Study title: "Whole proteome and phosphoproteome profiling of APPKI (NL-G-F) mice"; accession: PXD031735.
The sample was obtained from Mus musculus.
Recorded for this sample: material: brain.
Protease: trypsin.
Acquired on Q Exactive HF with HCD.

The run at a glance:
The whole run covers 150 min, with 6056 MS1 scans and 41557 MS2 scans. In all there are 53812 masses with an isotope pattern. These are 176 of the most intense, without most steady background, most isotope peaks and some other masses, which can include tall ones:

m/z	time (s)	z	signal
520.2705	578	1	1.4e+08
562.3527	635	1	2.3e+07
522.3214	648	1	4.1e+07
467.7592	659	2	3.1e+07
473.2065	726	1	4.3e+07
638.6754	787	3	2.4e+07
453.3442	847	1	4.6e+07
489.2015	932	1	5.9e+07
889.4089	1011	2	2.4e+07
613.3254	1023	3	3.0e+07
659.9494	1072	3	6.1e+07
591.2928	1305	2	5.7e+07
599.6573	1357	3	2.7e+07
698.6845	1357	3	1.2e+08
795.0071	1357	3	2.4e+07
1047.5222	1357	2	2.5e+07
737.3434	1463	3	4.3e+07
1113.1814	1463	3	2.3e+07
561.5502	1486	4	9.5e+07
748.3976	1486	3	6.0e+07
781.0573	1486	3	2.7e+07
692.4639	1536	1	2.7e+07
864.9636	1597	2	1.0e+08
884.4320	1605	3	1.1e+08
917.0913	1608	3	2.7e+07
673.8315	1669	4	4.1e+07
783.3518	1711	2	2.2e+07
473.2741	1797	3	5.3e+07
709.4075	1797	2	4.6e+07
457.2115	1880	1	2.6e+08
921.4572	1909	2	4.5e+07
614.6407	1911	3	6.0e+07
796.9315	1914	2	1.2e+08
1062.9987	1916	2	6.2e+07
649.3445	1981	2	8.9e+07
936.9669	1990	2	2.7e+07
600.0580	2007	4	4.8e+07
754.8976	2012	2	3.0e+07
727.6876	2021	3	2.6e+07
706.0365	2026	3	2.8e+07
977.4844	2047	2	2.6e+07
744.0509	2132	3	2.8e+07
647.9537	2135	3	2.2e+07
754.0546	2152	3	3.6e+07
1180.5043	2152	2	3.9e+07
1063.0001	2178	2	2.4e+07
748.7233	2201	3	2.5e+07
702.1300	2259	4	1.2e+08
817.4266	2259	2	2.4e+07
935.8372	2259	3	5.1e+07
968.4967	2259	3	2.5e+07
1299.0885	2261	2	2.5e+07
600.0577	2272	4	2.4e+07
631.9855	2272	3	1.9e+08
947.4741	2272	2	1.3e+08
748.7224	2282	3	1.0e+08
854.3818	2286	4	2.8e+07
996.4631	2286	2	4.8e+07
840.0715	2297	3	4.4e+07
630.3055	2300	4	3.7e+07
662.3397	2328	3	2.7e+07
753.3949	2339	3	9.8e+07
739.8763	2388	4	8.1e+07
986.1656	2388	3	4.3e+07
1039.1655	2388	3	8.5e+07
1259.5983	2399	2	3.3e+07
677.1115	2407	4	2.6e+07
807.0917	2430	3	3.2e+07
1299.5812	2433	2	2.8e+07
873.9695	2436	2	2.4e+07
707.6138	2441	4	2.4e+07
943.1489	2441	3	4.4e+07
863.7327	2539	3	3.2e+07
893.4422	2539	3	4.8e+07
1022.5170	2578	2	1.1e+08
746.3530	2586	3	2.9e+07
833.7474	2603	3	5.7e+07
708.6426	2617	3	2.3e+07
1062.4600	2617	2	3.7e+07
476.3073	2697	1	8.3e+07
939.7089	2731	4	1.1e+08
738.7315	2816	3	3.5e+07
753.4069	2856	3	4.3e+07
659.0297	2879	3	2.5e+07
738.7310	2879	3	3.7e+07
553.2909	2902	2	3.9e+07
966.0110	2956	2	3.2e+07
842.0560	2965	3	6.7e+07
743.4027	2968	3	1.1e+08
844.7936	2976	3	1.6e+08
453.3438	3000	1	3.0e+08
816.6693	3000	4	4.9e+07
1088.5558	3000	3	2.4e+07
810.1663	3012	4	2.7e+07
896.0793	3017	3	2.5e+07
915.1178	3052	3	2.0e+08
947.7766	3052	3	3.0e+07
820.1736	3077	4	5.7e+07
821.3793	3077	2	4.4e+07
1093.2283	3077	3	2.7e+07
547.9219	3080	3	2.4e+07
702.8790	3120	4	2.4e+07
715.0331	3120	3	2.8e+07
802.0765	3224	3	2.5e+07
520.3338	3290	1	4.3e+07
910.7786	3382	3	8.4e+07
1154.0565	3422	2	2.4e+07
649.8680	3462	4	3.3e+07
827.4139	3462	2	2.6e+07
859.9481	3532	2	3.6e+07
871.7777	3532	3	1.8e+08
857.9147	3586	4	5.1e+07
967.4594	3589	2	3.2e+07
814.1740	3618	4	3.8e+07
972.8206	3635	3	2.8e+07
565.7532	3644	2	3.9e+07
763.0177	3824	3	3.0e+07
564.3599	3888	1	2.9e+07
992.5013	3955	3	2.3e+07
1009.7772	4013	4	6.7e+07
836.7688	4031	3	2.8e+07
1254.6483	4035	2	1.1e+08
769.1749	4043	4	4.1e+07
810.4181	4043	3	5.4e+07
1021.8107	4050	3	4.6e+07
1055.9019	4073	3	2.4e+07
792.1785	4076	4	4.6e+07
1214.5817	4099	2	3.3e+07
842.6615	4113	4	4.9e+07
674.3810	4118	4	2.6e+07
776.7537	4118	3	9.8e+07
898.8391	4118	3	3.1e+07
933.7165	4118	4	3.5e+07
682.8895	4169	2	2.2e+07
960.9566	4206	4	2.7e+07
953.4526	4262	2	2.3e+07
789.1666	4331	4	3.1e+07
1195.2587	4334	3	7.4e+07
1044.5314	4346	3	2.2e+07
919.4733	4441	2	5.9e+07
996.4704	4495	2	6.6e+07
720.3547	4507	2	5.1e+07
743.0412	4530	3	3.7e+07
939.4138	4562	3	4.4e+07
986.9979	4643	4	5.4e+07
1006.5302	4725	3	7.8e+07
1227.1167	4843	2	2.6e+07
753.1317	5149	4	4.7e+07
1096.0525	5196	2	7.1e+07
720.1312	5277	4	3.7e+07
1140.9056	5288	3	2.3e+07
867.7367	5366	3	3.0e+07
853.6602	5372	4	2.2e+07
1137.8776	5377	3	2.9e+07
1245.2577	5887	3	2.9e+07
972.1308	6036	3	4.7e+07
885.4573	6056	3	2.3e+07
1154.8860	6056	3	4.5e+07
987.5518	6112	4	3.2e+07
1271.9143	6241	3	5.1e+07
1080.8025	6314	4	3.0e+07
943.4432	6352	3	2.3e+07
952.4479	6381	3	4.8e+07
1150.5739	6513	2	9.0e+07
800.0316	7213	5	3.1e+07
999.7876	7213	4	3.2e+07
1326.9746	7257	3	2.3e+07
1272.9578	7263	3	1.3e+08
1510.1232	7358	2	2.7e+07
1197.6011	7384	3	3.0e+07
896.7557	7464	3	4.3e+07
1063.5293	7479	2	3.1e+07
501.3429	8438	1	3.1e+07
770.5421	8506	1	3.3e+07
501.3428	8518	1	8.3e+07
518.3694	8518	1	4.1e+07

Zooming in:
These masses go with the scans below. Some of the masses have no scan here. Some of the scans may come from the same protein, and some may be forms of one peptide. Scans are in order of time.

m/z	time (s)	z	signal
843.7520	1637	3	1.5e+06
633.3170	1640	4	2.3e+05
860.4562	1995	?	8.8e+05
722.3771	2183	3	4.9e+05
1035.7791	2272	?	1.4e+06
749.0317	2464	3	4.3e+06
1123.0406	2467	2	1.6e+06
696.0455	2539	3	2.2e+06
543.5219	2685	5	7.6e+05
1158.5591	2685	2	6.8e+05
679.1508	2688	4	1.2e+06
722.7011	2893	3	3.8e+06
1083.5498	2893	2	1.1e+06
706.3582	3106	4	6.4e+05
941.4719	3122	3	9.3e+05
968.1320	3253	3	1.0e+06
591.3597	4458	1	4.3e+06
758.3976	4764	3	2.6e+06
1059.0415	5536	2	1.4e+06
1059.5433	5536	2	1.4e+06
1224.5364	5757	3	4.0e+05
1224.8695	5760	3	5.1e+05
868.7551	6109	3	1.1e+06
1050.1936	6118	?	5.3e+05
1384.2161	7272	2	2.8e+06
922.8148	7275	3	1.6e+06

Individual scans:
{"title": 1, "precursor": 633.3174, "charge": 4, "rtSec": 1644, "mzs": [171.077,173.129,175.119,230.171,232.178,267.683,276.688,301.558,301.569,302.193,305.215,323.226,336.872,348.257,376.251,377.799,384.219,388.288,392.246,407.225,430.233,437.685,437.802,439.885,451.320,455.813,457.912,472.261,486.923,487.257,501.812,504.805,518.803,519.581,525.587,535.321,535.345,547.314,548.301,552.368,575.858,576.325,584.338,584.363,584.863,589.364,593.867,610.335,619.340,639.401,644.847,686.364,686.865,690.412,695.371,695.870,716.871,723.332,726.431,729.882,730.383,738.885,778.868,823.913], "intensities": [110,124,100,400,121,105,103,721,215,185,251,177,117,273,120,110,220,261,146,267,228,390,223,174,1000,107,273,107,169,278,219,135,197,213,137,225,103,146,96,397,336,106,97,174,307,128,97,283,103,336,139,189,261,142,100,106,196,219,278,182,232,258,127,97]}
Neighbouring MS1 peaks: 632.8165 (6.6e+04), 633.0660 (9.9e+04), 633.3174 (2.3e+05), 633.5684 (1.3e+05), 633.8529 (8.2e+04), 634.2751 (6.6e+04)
Best match: [TMTpro]-QRIS[Phospho]QHGGSS[Phospho]TSLSSTK[TMTpro] isolated at M+1
Confidence: 35%
Next best: [TMTpro]-QRIS[Phospho]QHGGSSTS[Phospho]LSSTK[TMTpro] isolated at M+1 - 30%; [TMTpro]-QRIS[Phospho]QHGGSST[Phospho]SLSSTK[TMTpro] isolated at M+1 - 20%; other - 15%
The doubt is over which residue is modified.
Identified fragments for the leading candidate:
y2-H2O++ 267.683
y2++ 276.688
cleaved tag 305.215
y1 451.320
b6-H3PO4++ 518.803
y2-NH3 535.345
b7-H3PO4++ 547.314
y2 552.368
b9-H3PO4++ 619.340
y3 639.401
y4 726.431

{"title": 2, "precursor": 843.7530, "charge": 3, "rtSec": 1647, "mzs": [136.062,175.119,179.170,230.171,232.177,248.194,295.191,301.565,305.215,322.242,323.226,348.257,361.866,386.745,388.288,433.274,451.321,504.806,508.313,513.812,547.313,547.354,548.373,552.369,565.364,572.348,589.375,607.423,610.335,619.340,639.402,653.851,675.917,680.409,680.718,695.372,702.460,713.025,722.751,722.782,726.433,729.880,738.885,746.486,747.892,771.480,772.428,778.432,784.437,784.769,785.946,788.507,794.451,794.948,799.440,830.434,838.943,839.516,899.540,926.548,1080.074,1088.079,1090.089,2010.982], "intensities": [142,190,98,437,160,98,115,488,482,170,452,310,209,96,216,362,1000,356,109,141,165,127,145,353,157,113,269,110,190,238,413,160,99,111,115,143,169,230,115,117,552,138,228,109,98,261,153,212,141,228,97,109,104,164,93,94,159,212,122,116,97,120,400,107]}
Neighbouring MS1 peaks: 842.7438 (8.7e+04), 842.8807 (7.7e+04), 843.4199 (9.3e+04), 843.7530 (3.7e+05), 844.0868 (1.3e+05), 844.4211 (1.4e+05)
Best match: [TMTpro]-QRIS[Phospho]QHGGSS[Phospho]TSLSSTK[TMTpro]
Confidence: 50%
Next best: [TMTpro]-QRIS[Phospho]QHGGSST[Phospho]SLSSTK[TMTpro] - 30%; [TMTpro]-QRIS[Phospho]QHGGSSTS[Phospho]LSSTK[TMTpro] - 5%; [TMTpro]-QRIS[Phospho]QHGGS[Phospho]STSLSSTK[TMTpro] - 5%
The doubt is over which residue is modified.
Identified fragments for the leading candidate:
b2++ 295.191
cleaved tag 305.215
b1 433.274
y1 451.321
b7-H3PO4++ 547.313
y2 552.369
b2-NH3 572.348
b2 589.375
b9-H3PO4++ 619.340
y3 639.402
b3 702.460
y4 726.433
b4-H3PO4 771.480
y5 839.516
b5-H3PO4 899.540
y6 926.548

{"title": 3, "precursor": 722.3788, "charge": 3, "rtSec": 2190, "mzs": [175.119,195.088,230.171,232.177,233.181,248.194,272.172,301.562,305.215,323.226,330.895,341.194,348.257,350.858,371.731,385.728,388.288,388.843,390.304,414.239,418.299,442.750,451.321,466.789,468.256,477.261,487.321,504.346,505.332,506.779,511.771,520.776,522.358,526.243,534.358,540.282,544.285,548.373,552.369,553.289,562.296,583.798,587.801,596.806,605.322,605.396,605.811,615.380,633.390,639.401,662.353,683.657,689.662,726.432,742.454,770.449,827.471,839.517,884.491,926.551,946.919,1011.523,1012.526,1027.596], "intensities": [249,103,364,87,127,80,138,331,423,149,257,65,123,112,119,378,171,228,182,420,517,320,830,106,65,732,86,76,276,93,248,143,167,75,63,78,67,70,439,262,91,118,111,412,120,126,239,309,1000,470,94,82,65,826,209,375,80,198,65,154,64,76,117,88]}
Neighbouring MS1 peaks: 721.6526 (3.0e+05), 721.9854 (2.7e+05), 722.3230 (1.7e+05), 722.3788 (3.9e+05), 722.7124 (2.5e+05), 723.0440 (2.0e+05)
Best match: [TMTpro]-ISQHGGS[Phospho]STSLSSTK[TMTpro]
Confidence: 90%
Next best: [TMTpro]-ISQHGGSS[Phospho]TSLSSTK[TMTpro] - 5%
The doubt is over which residue is modified.
Identified fragments for the leading candidate:
int HG 195.088
cleaved tag 305.215
b4++ 385.728
a1 390.304
b5++ 414.239
b1 418.299
b6++ 442.750
y1 451.321
b7-H3PO4++ 477.261
b2-H2O 487.321
b2 505.332
b8-H3PO4++ 520.776
y2-H2O 534.358
y2 552.369
a3 605.396
b3-H2O 615.380
b3 633.390
y3 639.401
y4 726.432
a4 742.454
b4 770.449
b5 827.471
y5 839.517
b6 884.491
y6 926.551
y7 1027.596

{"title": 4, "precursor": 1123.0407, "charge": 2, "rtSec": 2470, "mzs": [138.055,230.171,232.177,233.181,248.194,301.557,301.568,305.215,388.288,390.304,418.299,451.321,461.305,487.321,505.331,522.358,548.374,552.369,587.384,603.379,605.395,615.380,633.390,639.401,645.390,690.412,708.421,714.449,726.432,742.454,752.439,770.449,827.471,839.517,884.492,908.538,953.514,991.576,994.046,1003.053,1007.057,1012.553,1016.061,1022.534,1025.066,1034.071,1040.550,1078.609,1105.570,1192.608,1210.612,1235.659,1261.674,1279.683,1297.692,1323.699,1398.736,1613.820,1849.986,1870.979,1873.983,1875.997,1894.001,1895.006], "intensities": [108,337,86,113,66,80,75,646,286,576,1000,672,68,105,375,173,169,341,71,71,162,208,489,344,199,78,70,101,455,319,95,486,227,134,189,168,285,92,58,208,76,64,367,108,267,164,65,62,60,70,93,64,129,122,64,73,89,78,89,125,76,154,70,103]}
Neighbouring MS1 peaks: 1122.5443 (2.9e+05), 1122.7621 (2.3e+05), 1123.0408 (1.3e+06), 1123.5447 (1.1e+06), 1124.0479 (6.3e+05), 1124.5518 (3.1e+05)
Best match: [TMTpro]-ISQHGGS[Phospho]STS[Phospho]LSSTK[TMTpro]
Confidence: 40%
Next best: [TMTpro]-ISQHGGSS[Phospho]TS[Phospho]LSSTK[TMTpro] - 35%; [TMTpro]-ISQHGGSST[Phospho]S[Phospho]LSSTK[TMTpro] - 20%
The doubt is over which residue is modified.
Identified fragments for the leading candidate:
cleaved tag 305.215
a1 390.304
b1 418.299
y1 451.321
b2-H2O 487.321
b2 505.331
y2 552.369
a3 605.395
b3-H2O 615.380
b3 633.390
y3 639.401
y4-H2O 708.421
y4 726.432
a4 742.454
b4-H2O 752.439
b4 770.449
b5 827.471
y5 839.517
b6 884.492
y6-H3PO4 908.538
b7-H3PO4 953.514
b8-H3PO4 1040.550

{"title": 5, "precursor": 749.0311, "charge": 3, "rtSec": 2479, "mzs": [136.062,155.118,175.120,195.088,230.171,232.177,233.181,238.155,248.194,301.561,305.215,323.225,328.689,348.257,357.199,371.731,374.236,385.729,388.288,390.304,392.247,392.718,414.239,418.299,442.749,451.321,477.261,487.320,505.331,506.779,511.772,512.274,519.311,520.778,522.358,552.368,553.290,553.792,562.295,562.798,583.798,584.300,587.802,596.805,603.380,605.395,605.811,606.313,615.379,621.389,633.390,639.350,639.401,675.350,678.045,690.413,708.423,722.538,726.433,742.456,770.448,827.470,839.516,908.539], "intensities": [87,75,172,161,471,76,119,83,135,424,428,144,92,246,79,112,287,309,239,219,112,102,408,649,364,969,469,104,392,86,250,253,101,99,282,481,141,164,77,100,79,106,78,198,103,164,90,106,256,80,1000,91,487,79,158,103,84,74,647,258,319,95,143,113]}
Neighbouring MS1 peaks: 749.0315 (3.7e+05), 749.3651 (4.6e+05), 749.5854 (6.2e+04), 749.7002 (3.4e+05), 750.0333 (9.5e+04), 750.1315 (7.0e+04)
Relative to scan 3, the neutral mass is about 79.96 Da heavier. Shared peaks include that scan's b5, b5++, b6++, y1, y2, y3, y4 and y5.
Best match: [TMTpro]-ISQHGGS[Phospho]STS[Phospho]LSSTK[TMTpro]
Confidence: 70%
Next best: [TMTpro]-ISQHGGS[Phospho]ST[Phospho]SLSSTK[TMTpro] - 15%; [TMTpro]-ISQHGGSS[Phospho]TS[Phospho]LSSTK[TMTpro] - 5%
The doubt is over which residue is modified.
Identified fragments for the leading candidate:
int HG 195.088
cleaved tag 305.215
b4++ 385.729
a1 390.304
b5++ 414.239
b1 418.299
b6++ 442.749
y1 451.321
b7-H3PO4++ 477.261
b2-H2O 487.320
b2 505.331
b8-H3PO4++ 520.778
y2 552.368
a3 605.395
b3-H2O 615.379
y3-H2O 621.389
b3 633.390
y3 639.401
y4-H2O 708.423
y4 726.433
a4 742.456
b4 770.448
b5 827.470
y5 839.516
y6-H3PO4 908.539

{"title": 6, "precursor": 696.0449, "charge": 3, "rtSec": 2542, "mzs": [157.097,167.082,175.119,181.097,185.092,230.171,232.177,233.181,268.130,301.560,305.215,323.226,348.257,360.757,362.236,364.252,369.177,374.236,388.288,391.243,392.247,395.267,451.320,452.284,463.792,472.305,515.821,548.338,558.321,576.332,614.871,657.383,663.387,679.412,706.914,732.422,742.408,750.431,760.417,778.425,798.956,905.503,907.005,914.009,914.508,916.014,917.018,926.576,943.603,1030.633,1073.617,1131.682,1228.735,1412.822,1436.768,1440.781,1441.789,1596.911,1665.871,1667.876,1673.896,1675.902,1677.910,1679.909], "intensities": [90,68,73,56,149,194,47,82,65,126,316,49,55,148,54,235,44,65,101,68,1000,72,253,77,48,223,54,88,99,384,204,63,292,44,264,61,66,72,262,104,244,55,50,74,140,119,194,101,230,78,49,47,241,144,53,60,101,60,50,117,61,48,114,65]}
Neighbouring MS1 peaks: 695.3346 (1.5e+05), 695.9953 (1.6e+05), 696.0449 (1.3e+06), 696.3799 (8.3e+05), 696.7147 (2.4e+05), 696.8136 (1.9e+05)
Best match: [TMTpro]-SPSPSPTSPGS[Phospho]LRK[TMTpro]
Confidence: 99%
Identified fragments:
int PS-CO 157.097
int PS-H2O 167.082
int PS 185.092
cleaved tag 305.215
y3++ 360.757
a1 364.252
int PSPS 369.177
b1 392.247
y4-H3PO4++ 395.267
y1 451.320
y6-H3PO4++ 472.305
y7-H3PO4++ 515.821
a3 548.338
b3-H2O 558.321
b3 576.332
y9-H3PO4++ 614.871
parent-H3PO4+++ 663.387
y11-H3PO4++ 706.914
a5 732.422
b5-H2O 742.408
y12-H3PO4++ 750.431
b5 760.417
y13-H3PO4++ 798.956
y6-H3PO4 943.603
y7-H3PO4 1030.633
y8-H3PO4 1131.682
y9-H3PO4 1228.735
y11-H3PO4 1412.822
y13-H3PO4 1596.911

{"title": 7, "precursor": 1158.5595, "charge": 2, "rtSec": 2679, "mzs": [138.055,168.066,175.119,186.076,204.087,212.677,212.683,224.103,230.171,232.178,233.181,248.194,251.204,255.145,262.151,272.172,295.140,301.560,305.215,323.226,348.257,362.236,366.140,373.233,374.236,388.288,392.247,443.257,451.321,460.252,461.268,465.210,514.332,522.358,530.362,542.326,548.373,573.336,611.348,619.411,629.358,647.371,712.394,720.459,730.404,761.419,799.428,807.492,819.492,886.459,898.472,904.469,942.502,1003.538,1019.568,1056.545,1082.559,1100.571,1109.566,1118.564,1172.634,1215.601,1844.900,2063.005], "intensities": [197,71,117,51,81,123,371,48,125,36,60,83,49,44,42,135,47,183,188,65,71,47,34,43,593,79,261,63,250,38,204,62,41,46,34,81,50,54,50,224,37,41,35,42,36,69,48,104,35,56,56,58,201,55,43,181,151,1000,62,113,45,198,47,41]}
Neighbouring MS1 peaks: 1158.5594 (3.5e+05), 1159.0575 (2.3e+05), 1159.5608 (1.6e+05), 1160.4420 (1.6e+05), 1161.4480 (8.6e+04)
Best match: [TMTpro]-SPAST[Phospho]SSVN[Deamidated]GTPGSQLSTPR
Confidence: 90%
Identified fragments:
y1 175.119
y2-NH3 255.145
y2 272.172
cleaved tag 305.215
b1 392.247
y4 460.252
b3-H2O 542.326
y5 573.336
b4-H2O 629.358
b4 647.371
b5-H3PO4 730.404
b7-H3PO4 904.469
y9 942.502
b8-H3PO4 1003.538
y11-H2O 1082.559
y11 1100.571
parent-H3PO4++ 1109.566
b9-H3PO4 1118.564
y12 1215.601

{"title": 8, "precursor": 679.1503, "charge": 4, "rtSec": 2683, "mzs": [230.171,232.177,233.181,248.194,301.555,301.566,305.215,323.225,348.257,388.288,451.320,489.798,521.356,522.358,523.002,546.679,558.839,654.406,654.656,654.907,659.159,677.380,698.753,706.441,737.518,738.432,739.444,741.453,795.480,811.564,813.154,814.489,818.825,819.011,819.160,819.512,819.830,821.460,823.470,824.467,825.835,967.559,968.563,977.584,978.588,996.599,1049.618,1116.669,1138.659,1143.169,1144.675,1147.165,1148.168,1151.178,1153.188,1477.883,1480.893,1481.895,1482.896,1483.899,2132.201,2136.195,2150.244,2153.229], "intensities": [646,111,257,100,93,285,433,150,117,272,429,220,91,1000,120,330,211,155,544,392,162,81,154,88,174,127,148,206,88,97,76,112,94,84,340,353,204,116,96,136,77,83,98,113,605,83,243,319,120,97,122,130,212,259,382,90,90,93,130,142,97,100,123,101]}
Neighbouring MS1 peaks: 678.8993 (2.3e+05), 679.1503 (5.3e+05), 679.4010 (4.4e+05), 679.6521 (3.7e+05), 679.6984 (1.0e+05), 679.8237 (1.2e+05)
Best match: [TMTpro]-K[TMTpro]GS[Phospho]DK[TMTpro]RPTLTDAK[TMTpro]
Confidence: 99%
Identified fragments:
cleaved tag 305.215
y1 451.320
b4-H3PO4++ 489.798
y2 522.358
y9+++ 546.679
parent-H3PO4++++ 654.656
parent-H3PO4++++ M+1 654.907
b1 737.518
y4 738.432
y9++ 819.512
b4-H3PO4 978.588
y7 1049.618

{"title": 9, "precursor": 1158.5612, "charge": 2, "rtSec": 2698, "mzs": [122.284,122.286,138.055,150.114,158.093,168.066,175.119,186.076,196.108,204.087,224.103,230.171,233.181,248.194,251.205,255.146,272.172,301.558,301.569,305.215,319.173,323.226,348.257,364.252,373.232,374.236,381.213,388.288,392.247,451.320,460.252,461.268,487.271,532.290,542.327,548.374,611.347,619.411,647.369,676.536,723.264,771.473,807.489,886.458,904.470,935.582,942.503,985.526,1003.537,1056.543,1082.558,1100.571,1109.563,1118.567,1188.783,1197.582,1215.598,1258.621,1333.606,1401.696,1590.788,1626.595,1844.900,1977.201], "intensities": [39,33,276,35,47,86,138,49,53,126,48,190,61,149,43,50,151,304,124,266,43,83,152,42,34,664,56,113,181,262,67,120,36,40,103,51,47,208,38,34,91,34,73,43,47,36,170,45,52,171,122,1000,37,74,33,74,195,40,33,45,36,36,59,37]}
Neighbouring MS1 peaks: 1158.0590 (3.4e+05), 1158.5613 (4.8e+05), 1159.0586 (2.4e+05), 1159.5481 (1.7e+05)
Same precursor as scan 7 and at about the same time. Shared peaks include scan 7's b1, b4, y1, y2, y4, y9, y11 and y12.
Best match: [TMTpro]-SPAST[Phospho]SSVN[Deamidated]GTPGSQLSTPR
Confidence: 90%
Identified fragments:
y1-NH3 158.093
y1 175.119
y2-NH3 255.146
y2 272.172
cleaved tag 305.215
a1 364.252
b1 392.247
y4 460.252
b3-H2O 542.327
b4 647.369
b7-H3PO4 904.470
y9 942.503
b8-H3PO4 1003.537
y11-H2O 1082.558
y11 1100.571
parent-H3PO4++ 1109.563
b9-H3PO4 1118.567
y12-H2O 1197.582
y12 1215.598
y14 1401.696

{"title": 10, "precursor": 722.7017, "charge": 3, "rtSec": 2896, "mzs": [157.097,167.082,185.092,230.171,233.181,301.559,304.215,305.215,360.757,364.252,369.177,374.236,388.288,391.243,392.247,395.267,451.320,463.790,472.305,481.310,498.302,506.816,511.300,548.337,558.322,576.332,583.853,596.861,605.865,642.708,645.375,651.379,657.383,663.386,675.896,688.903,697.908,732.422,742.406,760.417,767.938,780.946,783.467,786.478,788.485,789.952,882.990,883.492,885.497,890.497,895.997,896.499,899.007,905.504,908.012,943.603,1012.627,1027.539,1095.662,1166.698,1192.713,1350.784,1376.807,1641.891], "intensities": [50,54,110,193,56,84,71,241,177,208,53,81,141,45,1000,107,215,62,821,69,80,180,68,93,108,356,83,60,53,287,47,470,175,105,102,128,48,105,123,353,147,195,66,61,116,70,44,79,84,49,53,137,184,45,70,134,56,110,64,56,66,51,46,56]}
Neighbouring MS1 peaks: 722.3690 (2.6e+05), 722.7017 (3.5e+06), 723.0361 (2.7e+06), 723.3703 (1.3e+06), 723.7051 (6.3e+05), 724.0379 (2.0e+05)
Relative to scan 6, this peptide measures about 79.97 Da heavier. The peaks in common include scan 6's b1, b3, b5, y1 and y3++.
Best match: [TMTpro]-SPSPSPTS[Phospho]PGS[Phospho]LRK[TMTpro]
Confidence: 85%
Next best: [TMTpro]-SPSPSPT[Phospho]SPGS[Phospho]LRK[TMTpro] - 10%
The doubt is over which residue is modified.
Identified fragments for the leading candidate:
int PS-CO 157.097
int PS-H2O 167.082
int PS 185.092
y2++ 304.215
cleaved tag 305.215
y3++ 360.757
a1 364.252
int PSPS 369.177
b1 392.247
y4-H3PO4++ 395.267
y1 451.320
y6-H3PO4++ 472.305
a3 548.337
b3-H2O 558.322
b3 576.332
a5 732.422
b5-H2O 742.406
b5 760.417
y6-H3PO4 943.603
b8-H3PO4 1027.539

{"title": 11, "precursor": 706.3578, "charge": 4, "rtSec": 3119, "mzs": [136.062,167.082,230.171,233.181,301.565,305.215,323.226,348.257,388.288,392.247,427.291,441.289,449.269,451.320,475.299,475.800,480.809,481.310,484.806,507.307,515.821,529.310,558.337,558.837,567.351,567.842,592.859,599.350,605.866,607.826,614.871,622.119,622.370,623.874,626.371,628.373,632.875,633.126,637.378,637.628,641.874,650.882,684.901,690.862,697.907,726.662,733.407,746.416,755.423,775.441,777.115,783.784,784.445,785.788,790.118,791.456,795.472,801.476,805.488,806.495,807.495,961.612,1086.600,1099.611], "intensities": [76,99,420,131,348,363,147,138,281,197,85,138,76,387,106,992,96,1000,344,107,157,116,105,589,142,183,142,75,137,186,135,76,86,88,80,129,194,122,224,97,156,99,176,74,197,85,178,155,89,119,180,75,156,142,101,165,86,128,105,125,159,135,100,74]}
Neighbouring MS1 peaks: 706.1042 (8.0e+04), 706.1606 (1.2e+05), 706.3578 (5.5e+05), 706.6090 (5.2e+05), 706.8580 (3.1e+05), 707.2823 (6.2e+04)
Best match: [TMTpro]-SGK[TMTpro]SPS[Phospho]PS[Phospho]PTS[Phospho]PGSLRK[TMTpro]
Confidence: 30%
Next best: [TMTpro]-SGK[TMTpro]S[Phospho]PSPS[Phospho]PTS[Phospho]PGSLRK[TMTpro] - 30%; [TMTpro]-SGK[TMTpro]S[Phospho]PS[Phospho]PSPTS[Phospho]PGSLRK[TMTpro] - 30%
The doubt is over which residue is modified.
Identified fragments for the leading candidate:
cleaved tag 305.215
b1 392.247
b3++ 441.289
b2 449.269
y1 451.320
b4-H2O++ 475.800
y6++ 481.310
b4++ 484.806
y7-H3PO4++ 515.821
b6-H3PO4++ 567.842
b6-H2O++ 607.826
y9-H3PO4++ 614.871
y6 961.612

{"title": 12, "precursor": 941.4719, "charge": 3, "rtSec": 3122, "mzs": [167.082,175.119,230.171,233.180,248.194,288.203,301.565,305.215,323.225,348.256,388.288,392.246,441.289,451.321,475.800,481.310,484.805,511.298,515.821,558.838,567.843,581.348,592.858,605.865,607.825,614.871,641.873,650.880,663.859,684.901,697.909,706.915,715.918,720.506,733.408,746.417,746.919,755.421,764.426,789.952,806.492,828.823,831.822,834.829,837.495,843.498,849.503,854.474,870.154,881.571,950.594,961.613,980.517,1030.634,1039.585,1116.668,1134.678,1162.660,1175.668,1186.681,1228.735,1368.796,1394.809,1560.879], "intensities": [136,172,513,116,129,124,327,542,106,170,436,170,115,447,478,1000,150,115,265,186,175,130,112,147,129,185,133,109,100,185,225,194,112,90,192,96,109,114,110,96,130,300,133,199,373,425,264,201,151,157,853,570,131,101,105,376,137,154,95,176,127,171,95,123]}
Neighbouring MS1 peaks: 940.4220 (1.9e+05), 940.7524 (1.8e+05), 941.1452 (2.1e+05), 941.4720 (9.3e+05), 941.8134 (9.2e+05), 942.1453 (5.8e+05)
Best match: [TMTpro]-SGK[TMTpro]S[Phospho]PSPS[Phospho]PTS[Phospho]PGSLRK[TMTpro]
Confidence: 50%
Next best: [TMTpro]-SGK[TMTpro]S[Phospho]PS[Phospho]PSPTS[Phospho]PGSLRK[TMTpro] - 40%; [TMTpro]-SGK[TMTpro]SPS[Phospho]PS[Phospho]PTS[Phospho]PGSLRK[TMTpro] - 10%
The doubt is over which residue is modified.
Identified fragments for the leading candidate:
cleaved tag 305.215
b1 392.246
b3++ 441.289
y1 451.321
b4-H3PO4++ 475.800
y6++ 481.310
int PGSLR 511.298
y7-H3PO4++ 515.821
b6-H3PO4++ 567.843
b6-H2O++ 607.825
y9-H3PO4++ 614.871
y9++ 663.859
y3 720.506
b3 881.571
b4-H3PO4 950.594
y6 961.613
y7-H3PO4 1030.634
b6-H3PO4 1134.678
y9-H3PO4 1228.735

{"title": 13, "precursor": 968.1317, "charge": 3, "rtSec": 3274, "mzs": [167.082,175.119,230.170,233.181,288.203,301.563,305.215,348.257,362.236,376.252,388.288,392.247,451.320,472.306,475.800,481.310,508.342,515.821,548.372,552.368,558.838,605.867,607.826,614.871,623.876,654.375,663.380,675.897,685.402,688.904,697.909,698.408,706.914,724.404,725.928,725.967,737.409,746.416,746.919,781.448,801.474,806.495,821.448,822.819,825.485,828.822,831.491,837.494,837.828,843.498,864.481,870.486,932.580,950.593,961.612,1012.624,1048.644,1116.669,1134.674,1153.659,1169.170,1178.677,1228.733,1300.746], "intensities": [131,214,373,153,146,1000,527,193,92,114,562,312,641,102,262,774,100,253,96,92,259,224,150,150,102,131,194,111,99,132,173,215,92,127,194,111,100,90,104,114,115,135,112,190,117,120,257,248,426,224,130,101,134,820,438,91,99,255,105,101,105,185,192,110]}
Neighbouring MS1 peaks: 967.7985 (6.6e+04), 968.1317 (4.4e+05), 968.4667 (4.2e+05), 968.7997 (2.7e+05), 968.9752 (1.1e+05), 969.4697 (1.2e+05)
Best match: [TMTpro]-SGK[TMTpro]S[Phospho]PS[Phospho]PS[Phospho]PTS[Phospho]PGSLRK[TMTpro]
Confidence: 65%
Next best: [TMTpro]-SGK[TMTpro]S[Phospho]PS[Phospho]PS[Phospho]PT[Phospho]SPGSLRK[TMTpro] - 10%; other - 25%
The doubt is over which residue is modified.
Identified fragments for the leading candidate:
cleaved tag 305.215
b1 392.247
y1 451.320
y6-H2O++ 472.306
b4-H3PO4++ 475.800
y6++ 481.310
y7-H3PO4++ 515.821
b6-H3PO4++ 607.826
y9-H3PO4++ 614.871
b4-H3PO4 950.593
y6 961.612
y9-H3PO4 1228.733

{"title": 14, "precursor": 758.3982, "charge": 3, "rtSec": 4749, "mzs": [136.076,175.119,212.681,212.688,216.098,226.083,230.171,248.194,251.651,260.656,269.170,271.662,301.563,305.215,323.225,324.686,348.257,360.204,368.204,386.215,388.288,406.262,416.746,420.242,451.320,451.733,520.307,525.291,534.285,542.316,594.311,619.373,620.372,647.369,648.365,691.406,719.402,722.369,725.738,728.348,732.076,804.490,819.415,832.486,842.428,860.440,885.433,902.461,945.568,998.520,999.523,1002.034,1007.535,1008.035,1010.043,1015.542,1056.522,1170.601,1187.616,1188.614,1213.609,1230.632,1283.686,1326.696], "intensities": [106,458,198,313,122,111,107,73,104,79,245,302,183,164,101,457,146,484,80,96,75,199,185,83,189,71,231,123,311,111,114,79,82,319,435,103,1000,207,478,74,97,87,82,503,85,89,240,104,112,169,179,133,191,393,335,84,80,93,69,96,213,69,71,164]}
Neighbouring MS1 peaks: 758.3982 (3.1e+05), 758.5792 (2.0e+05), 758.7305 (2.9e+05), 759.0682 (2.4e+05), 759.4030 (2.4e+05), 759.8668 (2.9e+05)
Best match: [TMTpro]-TNQAILSQLYQS[Phospho]PNRR
Confidence: 99%
Identified fragments:
Y immonium 136.076
y1 175.119
y4++ 271.662
cleaved tag 305.215
int PNR 368.204
b1 406.262
y7-H3PO4++ 451.733
b2 520.307
y4-NH3 525.291
y4 542.316
a3 620.372
b3 648.365
a4 691.406
b4 719.402
parent-H3PO4+++ 725.738
a5 804.490
b5 832.486
y7-H3PO4 902.461
b6 945.568
y8-H3PO4 1015.542
y10-H3PO4 1230.632

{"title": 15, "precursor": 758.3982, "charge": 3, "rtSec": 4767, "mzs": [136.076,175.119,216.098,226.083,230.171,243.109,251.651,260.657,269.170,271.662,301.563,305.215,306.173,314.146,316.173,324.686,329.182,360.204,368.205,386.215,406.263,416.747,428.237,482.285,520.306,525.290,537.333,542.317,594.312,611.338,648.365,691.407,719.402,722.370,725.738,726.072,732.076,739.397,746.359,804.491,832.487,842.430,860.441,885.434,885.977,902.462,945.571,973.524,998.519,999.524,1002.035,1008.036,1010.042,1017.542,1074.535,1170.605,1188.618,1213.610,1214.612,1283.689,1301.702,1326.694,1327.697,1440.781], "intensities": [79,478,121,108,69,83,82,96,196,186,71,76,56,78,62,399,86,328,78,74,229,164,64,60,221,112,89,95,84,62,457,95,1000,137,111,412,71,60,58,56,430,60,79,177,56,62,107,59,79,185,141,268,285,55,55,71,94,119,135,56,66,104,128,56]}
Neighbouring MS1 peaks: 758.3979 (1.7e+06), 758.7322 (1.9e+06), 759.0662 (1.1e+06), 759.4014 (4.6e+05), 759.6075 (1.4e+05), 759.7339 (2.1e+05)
Same precursor as scan 14 and at about the same time. The peaks in common include scan 14's b2, b3, b4, b5, b6, y1, y4 and y4++.
Best match: [TMTpro]-TNQAILSQLYQS[Phospho]PNRR
Confidence: 99%
Identified fragments:
Y immonium 136.076
y1 175.119
int SQ 216.098
int NQ 243.109
y4++ 271.662
cleaved tag 305.215
y5-H3PO4++ 306.173
int NQA 314.146
int LSQ 329.182
int PNR 368.205
b1 406.263
y3-NH3 428.237
b2 520.306
y4-NH3 525.290
y4 542.317
y5-H3PO4 611.338
b3 648.365
a4 691.407
b4 719.402
parent-H3PO4+++ 725.738
y6-H3PO4 739.397
a5 804.491
b5 832.487
y7-H3PO4 902.462
b6 945.571

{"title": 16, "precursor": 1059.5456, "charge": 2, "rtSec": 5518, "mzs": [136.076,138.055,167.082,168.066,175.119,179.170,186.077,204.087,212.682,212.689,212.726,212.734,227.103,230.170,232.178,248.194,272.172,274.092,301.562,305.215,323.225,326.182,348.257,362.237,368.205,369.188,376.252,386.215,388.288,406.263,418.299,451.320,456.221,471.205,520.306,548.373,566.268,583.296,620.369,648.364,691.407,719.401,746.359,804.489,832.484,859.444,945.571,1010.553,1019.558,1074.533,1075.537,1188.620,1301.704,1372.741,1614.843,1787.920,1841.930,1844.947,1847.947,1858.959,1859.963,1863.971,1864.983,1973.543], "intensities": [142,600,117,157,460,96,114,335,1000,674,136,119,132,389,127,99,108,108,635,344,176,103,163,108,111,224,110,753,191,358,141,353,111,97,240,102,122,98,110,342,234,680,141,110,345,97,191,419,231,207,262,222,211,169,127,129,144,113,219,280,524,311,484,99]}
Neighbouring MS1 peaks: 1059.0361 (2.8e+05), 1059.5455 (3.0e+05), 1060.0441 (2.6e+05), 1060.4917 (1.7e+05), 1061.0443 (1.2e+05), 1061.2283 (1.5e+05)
Best match: [TMTpro]-TNQAILSQLYQS[Phospho]PNR isolated at M+1
Confidence: 95%
Identified fragments:
Y immonium 136.076
y1 175.119
cleaved tag 305.215
y3-H2O 368.205
y3-NH3 369.188
y3 386.215
b1 406.263
b2 520.306
y5-H3PO4 583.296
a3 620.369
b3 648.364
a4 691.407
b4 719.401
y6-H3PO4 746.359
a5 804.489
b5 832.484
y7-H3PO4 859.444
b6 945.571
y9-H3PO4 1074.533
y9-H3PO4 M+1 1075.537

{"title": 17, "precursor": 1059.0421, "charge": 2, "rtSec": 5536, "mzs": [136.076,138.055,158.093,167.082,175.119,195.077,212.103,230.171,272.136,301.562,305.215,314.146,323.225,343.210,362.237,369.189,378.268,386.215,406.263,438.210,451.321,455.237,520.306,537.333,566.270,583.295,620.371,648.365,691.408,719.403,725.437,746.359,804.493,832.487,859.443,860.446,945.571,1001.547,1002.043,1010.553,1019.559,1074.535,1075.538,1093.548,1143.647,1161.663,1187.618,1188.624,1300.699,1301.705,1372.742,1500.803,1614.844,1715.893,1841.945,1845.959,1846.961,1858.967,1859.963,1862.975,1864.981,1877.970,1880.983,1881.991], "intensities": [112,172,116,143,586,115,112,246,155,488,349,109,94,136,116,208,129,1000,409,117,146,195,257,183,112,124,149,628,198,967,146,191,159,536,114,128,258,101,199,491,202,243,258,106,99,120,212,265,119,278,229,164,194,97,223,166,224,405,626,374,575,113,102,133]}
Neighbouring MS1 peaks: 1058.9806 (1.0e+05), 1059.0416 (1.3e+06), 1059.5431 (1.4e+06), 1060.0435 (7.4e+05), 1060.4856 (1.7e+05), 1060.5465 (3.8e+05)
Against scan 14, the neutral mass is about 156.10 Da lighter. The peaks in common include scan 14's b1, b2, b3, b4, b5, b6 and y1. Moved by the same mass: scan 14's y4 to 386.215 (y3 here).
Best match: [TMTpro]-TNQAILSQLYQS[Phospho]PNR
Confidence: 99%
Identified fragments:
Y immonium 136.076
y1-NH3 158.093
y1 175.119
int PN 212.103
y2-NH3 272.136
cleaved tag 305.215
int NQA 314.146
y3-NH3 369.189
a1 378.268
y3 386.215
b1 406.263
y4-H3PO4 455.237
b2 520.306
y5-H3PO4 583.295
a3 620.371
b3 648.365
a4 691.408
b4 719.403
y6-H3PO4 746.359
a5 804.493
b5 832.487
y7-H3PO4 859.443
b6 945.571
y9-H3PO4 1074.535
y9-H3PO4 M+1 1075.538
y10-H3PO4 1187.618
y10-H3PO4 M+1 1188.624
y11-H3PO4 1300.699

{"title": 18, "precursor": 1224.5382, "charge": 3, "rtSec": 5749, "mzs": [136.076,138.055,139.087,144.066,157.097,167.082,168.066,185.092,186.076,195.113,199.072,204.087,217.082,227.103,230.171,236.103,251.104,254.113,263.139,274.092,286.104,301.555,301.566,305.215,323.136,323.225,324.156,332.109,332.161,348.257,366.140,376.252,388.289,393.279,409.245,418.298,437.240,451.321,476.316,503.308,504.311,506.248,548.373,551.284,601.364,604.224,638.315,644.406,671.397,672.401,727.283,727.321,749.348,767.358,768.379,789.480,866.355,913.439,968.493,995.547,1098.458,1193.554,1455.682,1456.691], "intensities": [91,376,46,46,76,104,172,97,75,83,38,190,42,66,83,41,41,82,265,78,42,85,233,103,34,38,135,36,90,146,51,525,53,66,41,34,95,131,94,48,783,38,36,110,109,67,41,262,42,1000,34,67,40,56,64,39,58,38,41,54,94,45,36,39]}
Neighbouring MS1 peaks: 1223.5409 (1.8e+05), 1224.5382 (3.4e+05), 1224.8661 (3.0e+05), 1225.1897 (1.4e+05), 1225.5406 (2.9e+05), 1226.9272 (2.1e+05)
Best match: [TMTpro]-AQPAPPELNSESEDYSPSSSETVRS[Phospho]PNS[Phospho]PF isolated at M+1
Confidence: 60%
Next best: other - 40%
Identified fragments:
Y immonium 136.076
int SP-CO 157.097
int SP-H2O 167.082
int SP 185.092
int PP 195.113
int SE-H2O 199.072
int SE 217.082
int PE 227.103
int YS 251.104
y2 263.139
cleaved tag 305.215
int PPE 324.156
int SED 332.109
y3-H3PO4 332.161
a1 348.257
b1 376.252
int PPEL 437.240
a2 476.316
b2 504.311
int PPELN 551.284
b3 601.364
int PPELNS 638.315
a4 644.406
b4 672.401
y7-H3PO4 866.355
b7 995.547

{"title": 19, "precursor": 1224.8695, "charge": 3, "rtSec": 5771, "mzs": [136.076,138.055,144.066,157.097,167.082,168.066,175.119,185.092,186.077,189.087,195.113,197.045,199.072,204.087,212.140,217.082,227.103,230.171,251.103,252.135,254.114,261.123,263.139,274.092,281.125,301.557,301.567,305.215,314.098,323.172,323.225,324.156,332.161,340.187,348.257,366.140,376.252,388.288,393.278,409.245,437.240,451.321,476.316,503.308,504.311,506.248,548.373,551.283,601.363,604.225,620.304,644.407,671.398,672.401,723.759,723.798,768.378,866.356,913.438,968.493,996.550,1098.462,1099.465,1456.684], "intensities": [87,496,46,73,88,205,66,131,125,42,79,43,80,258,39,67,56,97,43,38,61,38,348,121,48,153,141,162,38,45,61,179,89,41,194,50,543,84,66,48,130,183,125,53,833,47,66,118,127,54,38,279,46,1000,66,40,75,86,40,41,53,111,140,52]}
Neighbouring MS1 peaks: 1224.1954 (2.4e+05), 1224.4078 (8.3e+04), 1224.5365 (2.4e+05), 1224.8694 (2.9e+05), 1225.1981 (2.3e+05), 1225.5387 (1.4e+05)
Best match: [TMTpro]-AQPAPPELNSESEDYSPSSSETVRS[Phospho]PNS[Phospho]PF isolated at M+2
Confidence: 40%
Next best: other - 60%
Identified fragments:
Y immonium 136.076
int SP-CO 157.097
int SP-H2O 167.082
int SP 185.092
int SE-CO 189.087
int PP 195.113
int SE-H2O 199.072
int SE 217.082
int PE 227.103
int YS 251.103
y2 263.139
cleaved tag 305.215
int PPE 324.156
y3-H3PO4 332.161
int PEL 340.187
a1 348.257
b1 376.252
int PPEL 437.240
a2 476.316
b2 504.311
int PPELN 551.283
b3 601.363
a4 644.407
b4 672.401
y7-H3PO4 866.356

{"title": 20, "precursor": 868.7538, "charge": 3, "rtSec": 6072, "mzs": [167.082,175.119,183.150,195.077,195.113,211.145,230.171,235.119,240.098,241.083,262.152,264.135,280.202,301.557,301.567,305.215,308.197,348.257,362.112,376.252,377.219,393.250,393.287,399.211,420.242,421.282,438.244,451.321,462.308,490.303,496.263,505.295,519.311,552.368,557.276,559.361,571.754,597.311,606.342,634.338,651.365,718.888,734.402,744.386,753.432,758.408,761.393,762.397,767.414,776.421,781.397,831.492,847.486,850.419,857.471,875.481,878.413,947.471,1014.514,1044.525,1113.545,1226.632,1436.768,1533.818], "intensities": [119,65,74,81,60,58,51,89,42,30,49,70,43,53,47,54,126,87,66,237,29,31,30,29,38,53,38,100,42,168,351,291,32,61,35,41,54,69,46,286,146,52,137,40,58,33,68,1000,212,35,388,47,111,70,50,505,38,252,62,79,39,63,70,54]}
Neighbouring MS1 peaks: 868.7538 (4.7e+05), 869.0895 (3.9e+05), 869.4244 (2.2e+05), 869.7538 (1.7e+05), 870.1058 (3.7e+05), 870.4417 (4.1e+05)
Best match: [TMTpro]-AEEQLPPLLS[Phospho]PPS[Phospho]PSTPHSR
Confidence: 99%
Identified fragments:
y1 175.119
int LP-CO 183.150
int PP 195.113
int LP 211.145
int PH 235.119
y2 262.152
cleaved tag 305.215
int LPP 308.197
a1 348.257
int S[Phospho]PP 362.112
b1 376.252
y3 399.211
int LPPL 421.282
y4 496.263
b2 505.295
y10++ 571.754
y5 597.311
a3 606.342
b3 634.338
a4 734.402
b4-H2O 744.386
b4 762.397
y7 781.397
a5 847.486
y8-H3PO4 850.419
b5-H2O 857.471
b5 875.481
y9-H3PO4 947.471
y10-H3PO4 1044.525

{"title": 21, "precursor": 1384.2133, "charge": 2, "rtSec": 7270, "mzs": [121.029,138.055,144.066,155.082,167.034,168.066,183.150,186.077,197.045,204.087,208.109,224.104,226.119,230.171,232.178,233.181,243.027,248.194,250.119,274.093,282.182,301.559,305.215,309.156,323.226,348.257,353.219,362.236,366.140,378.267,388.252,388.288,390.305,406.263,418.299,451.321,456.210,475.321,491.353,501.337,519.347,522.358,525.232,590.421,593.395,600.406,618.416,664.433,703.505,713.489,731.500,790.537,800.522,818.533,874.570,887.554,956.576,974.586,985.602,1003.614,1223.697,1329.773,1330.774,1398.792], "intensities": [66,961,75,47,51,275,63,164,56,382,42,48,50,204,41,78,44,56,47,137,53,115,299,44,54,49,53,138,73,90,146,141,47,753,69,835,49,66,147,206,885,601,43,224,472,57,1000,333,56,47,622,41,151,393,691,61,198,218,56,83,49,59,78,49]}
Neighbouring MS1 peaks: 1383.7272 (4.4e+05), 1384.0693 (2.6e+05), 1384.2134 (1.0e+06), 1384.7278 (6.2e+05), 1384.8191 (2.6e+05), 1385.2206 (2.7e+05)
Best match: [TMTpro]-TLVLSSS[Phospho]PTS[Phospho]PTQEPLAAAK[TMTpro] isolated at M+1
Confidence: 65%
Next best: [TMTpro]-TLVLSS[Phospho]SPTS[Phospho]PTQEPLAAAK[TMTpro] isolated at M+1 - 25%
The doubt is over which residue is modified.
Identified fragments for the leading candidate:
int PLA 282.182
cleaved tag 305.215
int PLAA 353.219
a1 378.267
b1 406.263
y1 451.321
int PTQE 456.210
a2 491.353
b2-H2O 501.337
b2 519.347
y2 522.358
a3 590.421
y3 593.395
b3-H2O 600.406
b3 618.416
y4 664.433
a4 703.505
b4-H2O 713.489
b4 731.500
a5 790.537
b5-H2O 800.522
b5 818.533
y6 874.570
b6-H2O 887.554
b7-H3PO4 974.586
y7-H2O 985.602
y7 1003.614
y10 1329.773
y10 M+1 1330.774
y11-H3PO4 1398.792

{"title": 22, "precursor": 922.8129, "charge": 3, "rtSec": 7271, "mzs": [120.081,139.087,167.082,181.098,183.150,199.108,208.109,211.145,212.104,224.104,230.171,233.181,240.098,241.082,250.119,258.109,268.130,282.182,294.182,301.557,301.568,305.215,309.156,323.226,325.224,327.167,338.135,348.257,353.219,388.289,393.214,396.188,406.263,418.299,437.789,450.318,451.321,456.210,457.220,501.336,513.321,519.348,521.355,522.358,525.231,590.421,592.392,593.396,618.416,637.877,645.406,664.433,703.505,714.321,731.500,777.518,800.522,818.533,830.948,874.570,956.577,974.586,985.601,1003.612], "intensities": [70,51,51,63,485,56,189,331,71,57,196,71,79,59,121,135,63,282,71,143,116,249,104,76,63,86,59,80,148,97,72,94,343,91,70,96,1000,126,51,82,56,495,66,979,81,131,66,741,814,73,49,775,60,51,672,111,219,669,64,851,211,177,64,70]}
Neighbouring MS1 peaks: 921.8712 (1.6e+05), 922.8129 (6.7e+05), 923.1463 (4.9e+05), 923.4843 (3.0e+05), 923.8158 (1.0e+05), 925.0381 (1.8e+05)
Best match: [TMTpro]-TLVLSSS[Phospho]PTS[Phospho]PTQEPLAAAK[TMTpro]
Confidence: 70%
Next best: [TMTpro]-TLVLSS[Phospho]SPTS[Phospho]PTQEPLAAAK[TMTpro] - 10%; [TMTpro]-TLVLSSS[Phospho]PT[Phospho]SPTQEPLAAAK[TMTpro] - 5%; [TMTpro]-TLVLSSS[Phospho]PTSPT[Phospho]QEPLAAAK[TMTpro] - 5%
The doubt is over which residue is modified.
Identified fragments for the leading candidate:
int PT-H2O 181.098
int PL-CO 183.150
int PT 199.108
int PL 211.145
int QE-H2O 240.098
int QE 258.109
int PLA 282.182
cleaved tag 305.215
int PTQ-H2O 309.156
int PTQ 327.167
int PLAA 353.219
b1 406.263
y6++ 437.789
y1 451.321
int PTQE 456.210
b2-H2O 501.336
b2 519.348
y2 522.358
a3 590.421
y3 593.396
b3 618.416
y4 664.433
a4 703.505
b4 731.500
y5 777.518
b5-H2O 800.522
b5 818.533
y6 874.570
b7-H3PO4 974.586
y7-H2O 985.601
y7 1003.612

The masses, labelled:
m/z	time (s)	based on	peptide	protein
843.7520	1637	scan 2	[TMTpro]-QRIS[Phospho]QHGGSS[Phospho]TSLSSTK[TMTpro] (site uncertain)	Dclk1
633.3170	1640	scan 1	[TMTpro]-QRIS[Phospho]QHGGSS[Phospho]TSLSSTK[TMTpro] isolated at M+1 (only a guess)	Dclk1, if the peptide is right
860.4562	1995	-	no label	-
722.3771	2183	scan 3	[TMTpro]-ISQHGGS[Phospho]STSLSSTK[TMTpro] (site uncertain)	Dclk1
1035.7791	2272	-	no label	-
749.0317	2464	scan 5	[TMTpro]-ISQHGGS[Phospho]STS[Phospho]LSSTK[TMTpro] (site uncertain)	Dclk1
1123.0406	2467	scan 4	[TMTpro]-ISQHGGS[Phospho]STS[Phospho]LSSTK[TMTpro] (site uncertain)	Dclk1
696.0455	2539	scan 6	[TMTpro]-SPSPSPTSPGS[Phospho]LRK[TMTpro]	Dclk1
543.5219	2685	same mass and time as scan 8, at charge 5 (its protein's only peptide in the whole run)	[TMTpro]-K[TMTpro]GS[Phospho]DK[TMTpro]RPTLTDAK[TMTpro]	Dgkb (rests on one peptide)
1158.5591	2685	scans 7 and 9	[TMTpro]-SPAST[Phospho]SSVN[Deamidated]GTPGSQLSTPR	Dclk1
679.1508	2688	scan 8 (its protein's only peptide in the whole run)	[TMTpro]-K[TMTpro]GS[Phospho]DK[TMTpro]RPTLTDAK[TMTpro]	Dgkb (rests on one peptide)
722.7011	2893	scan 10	[TMTpro]-SPSPSPTS[Phospho]PGS[Phospho]LRK[TMTpro] (site uncertain)	Dclk1
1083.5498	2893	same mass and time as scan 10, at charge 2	[TMTpro]-SPSPSPTS[Phospho]PGS[Phospho]LRK[TMTpro] (site uncertain)	Dclk1
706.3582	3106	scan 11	[TMTpro]-SGK[TMTpro]SPS[Phospho]PS[Phospho]PTS[Phospho]PGSLRK[TMTpro] (site uncertain)	Dclk1
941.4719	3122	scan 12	[TMTpro]-SGK[TMTpro]S[Phospho]PSPS[Phospho]PTS[Phospho]PGSLRK[TMTpro] (site uncertain)	Dclk1
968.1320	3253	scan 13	[TMTpro]-SGK[TMTpro]S[Phospho]PS[Phospho]PS[Phospho]PTS[Phospho]PGSLRK[TMTpro] (uncertain)	Dclk1, if the peptide is right
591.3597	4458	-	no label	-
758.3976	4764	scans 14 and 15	[TMTpro]-TNQAILSQLYQS[Phospho]PNRR	Elavl2
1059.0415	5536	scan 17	[TMTpro]-TNQAILSQLYQS[Phospho]PNR	Elavl2
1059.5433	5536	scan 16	[TMTpro]-TNQAILSQLYQS[Phospho]PNR isolated at M+1	Elavl2
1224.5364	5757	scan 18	[TMTpro]-AQPAPPELNSESEDYSPSSSETVRS[Phospho]PNS[Phospho]PF isolated at M+1 (uncertain)	Dclk1, if the peptide is right
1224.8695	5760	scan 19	[TMTpro]-AQPAPPELNSESEDYSPSSSETVRS[Phospho]PNS[Phospho]PF isolated at M+2 (only a guess)	Dclk1, if the peptide is right
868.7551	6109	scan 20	[TMTpro]-AEEQLPPLLS[Phospho]PPS[Phospho]PSTPHSR	Mprip
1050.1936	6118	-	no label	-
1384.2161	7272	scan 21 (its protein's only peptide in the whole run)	[TMTpro]-TLVLSSS[Phospho]PTS[Phospho]PTQEPLAAAK[TMTpro] isolated at M+1 (site uncertain)	Rab3ip (rests on one peptide)
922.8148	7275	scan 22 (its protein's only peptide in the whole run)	[TMTpro]-TLVLSSS[Phospho]PTS[Phospho]PTQEPLAAAK[TMTpro] (site uncertain)	Rab3ip (rests on one peptide)

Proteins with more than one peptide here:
- Scans 2, 3, 4, 5, 6, 7, 9, 10, 11 and 12: 5 peptides of Serine/threonine-protein kinase DCLK1 (Dclk1, Q9JLM8). These scans cover residues 307-360 of its 756 residues. Scans 1, 13, 18 and 19 may belong here too.
- Scans 14, 15, 16 and 17: 2 peptides of ELAV-like protein 2 (Elavl2, Q60899). These scans cover residues 210-225 of its 360 residues.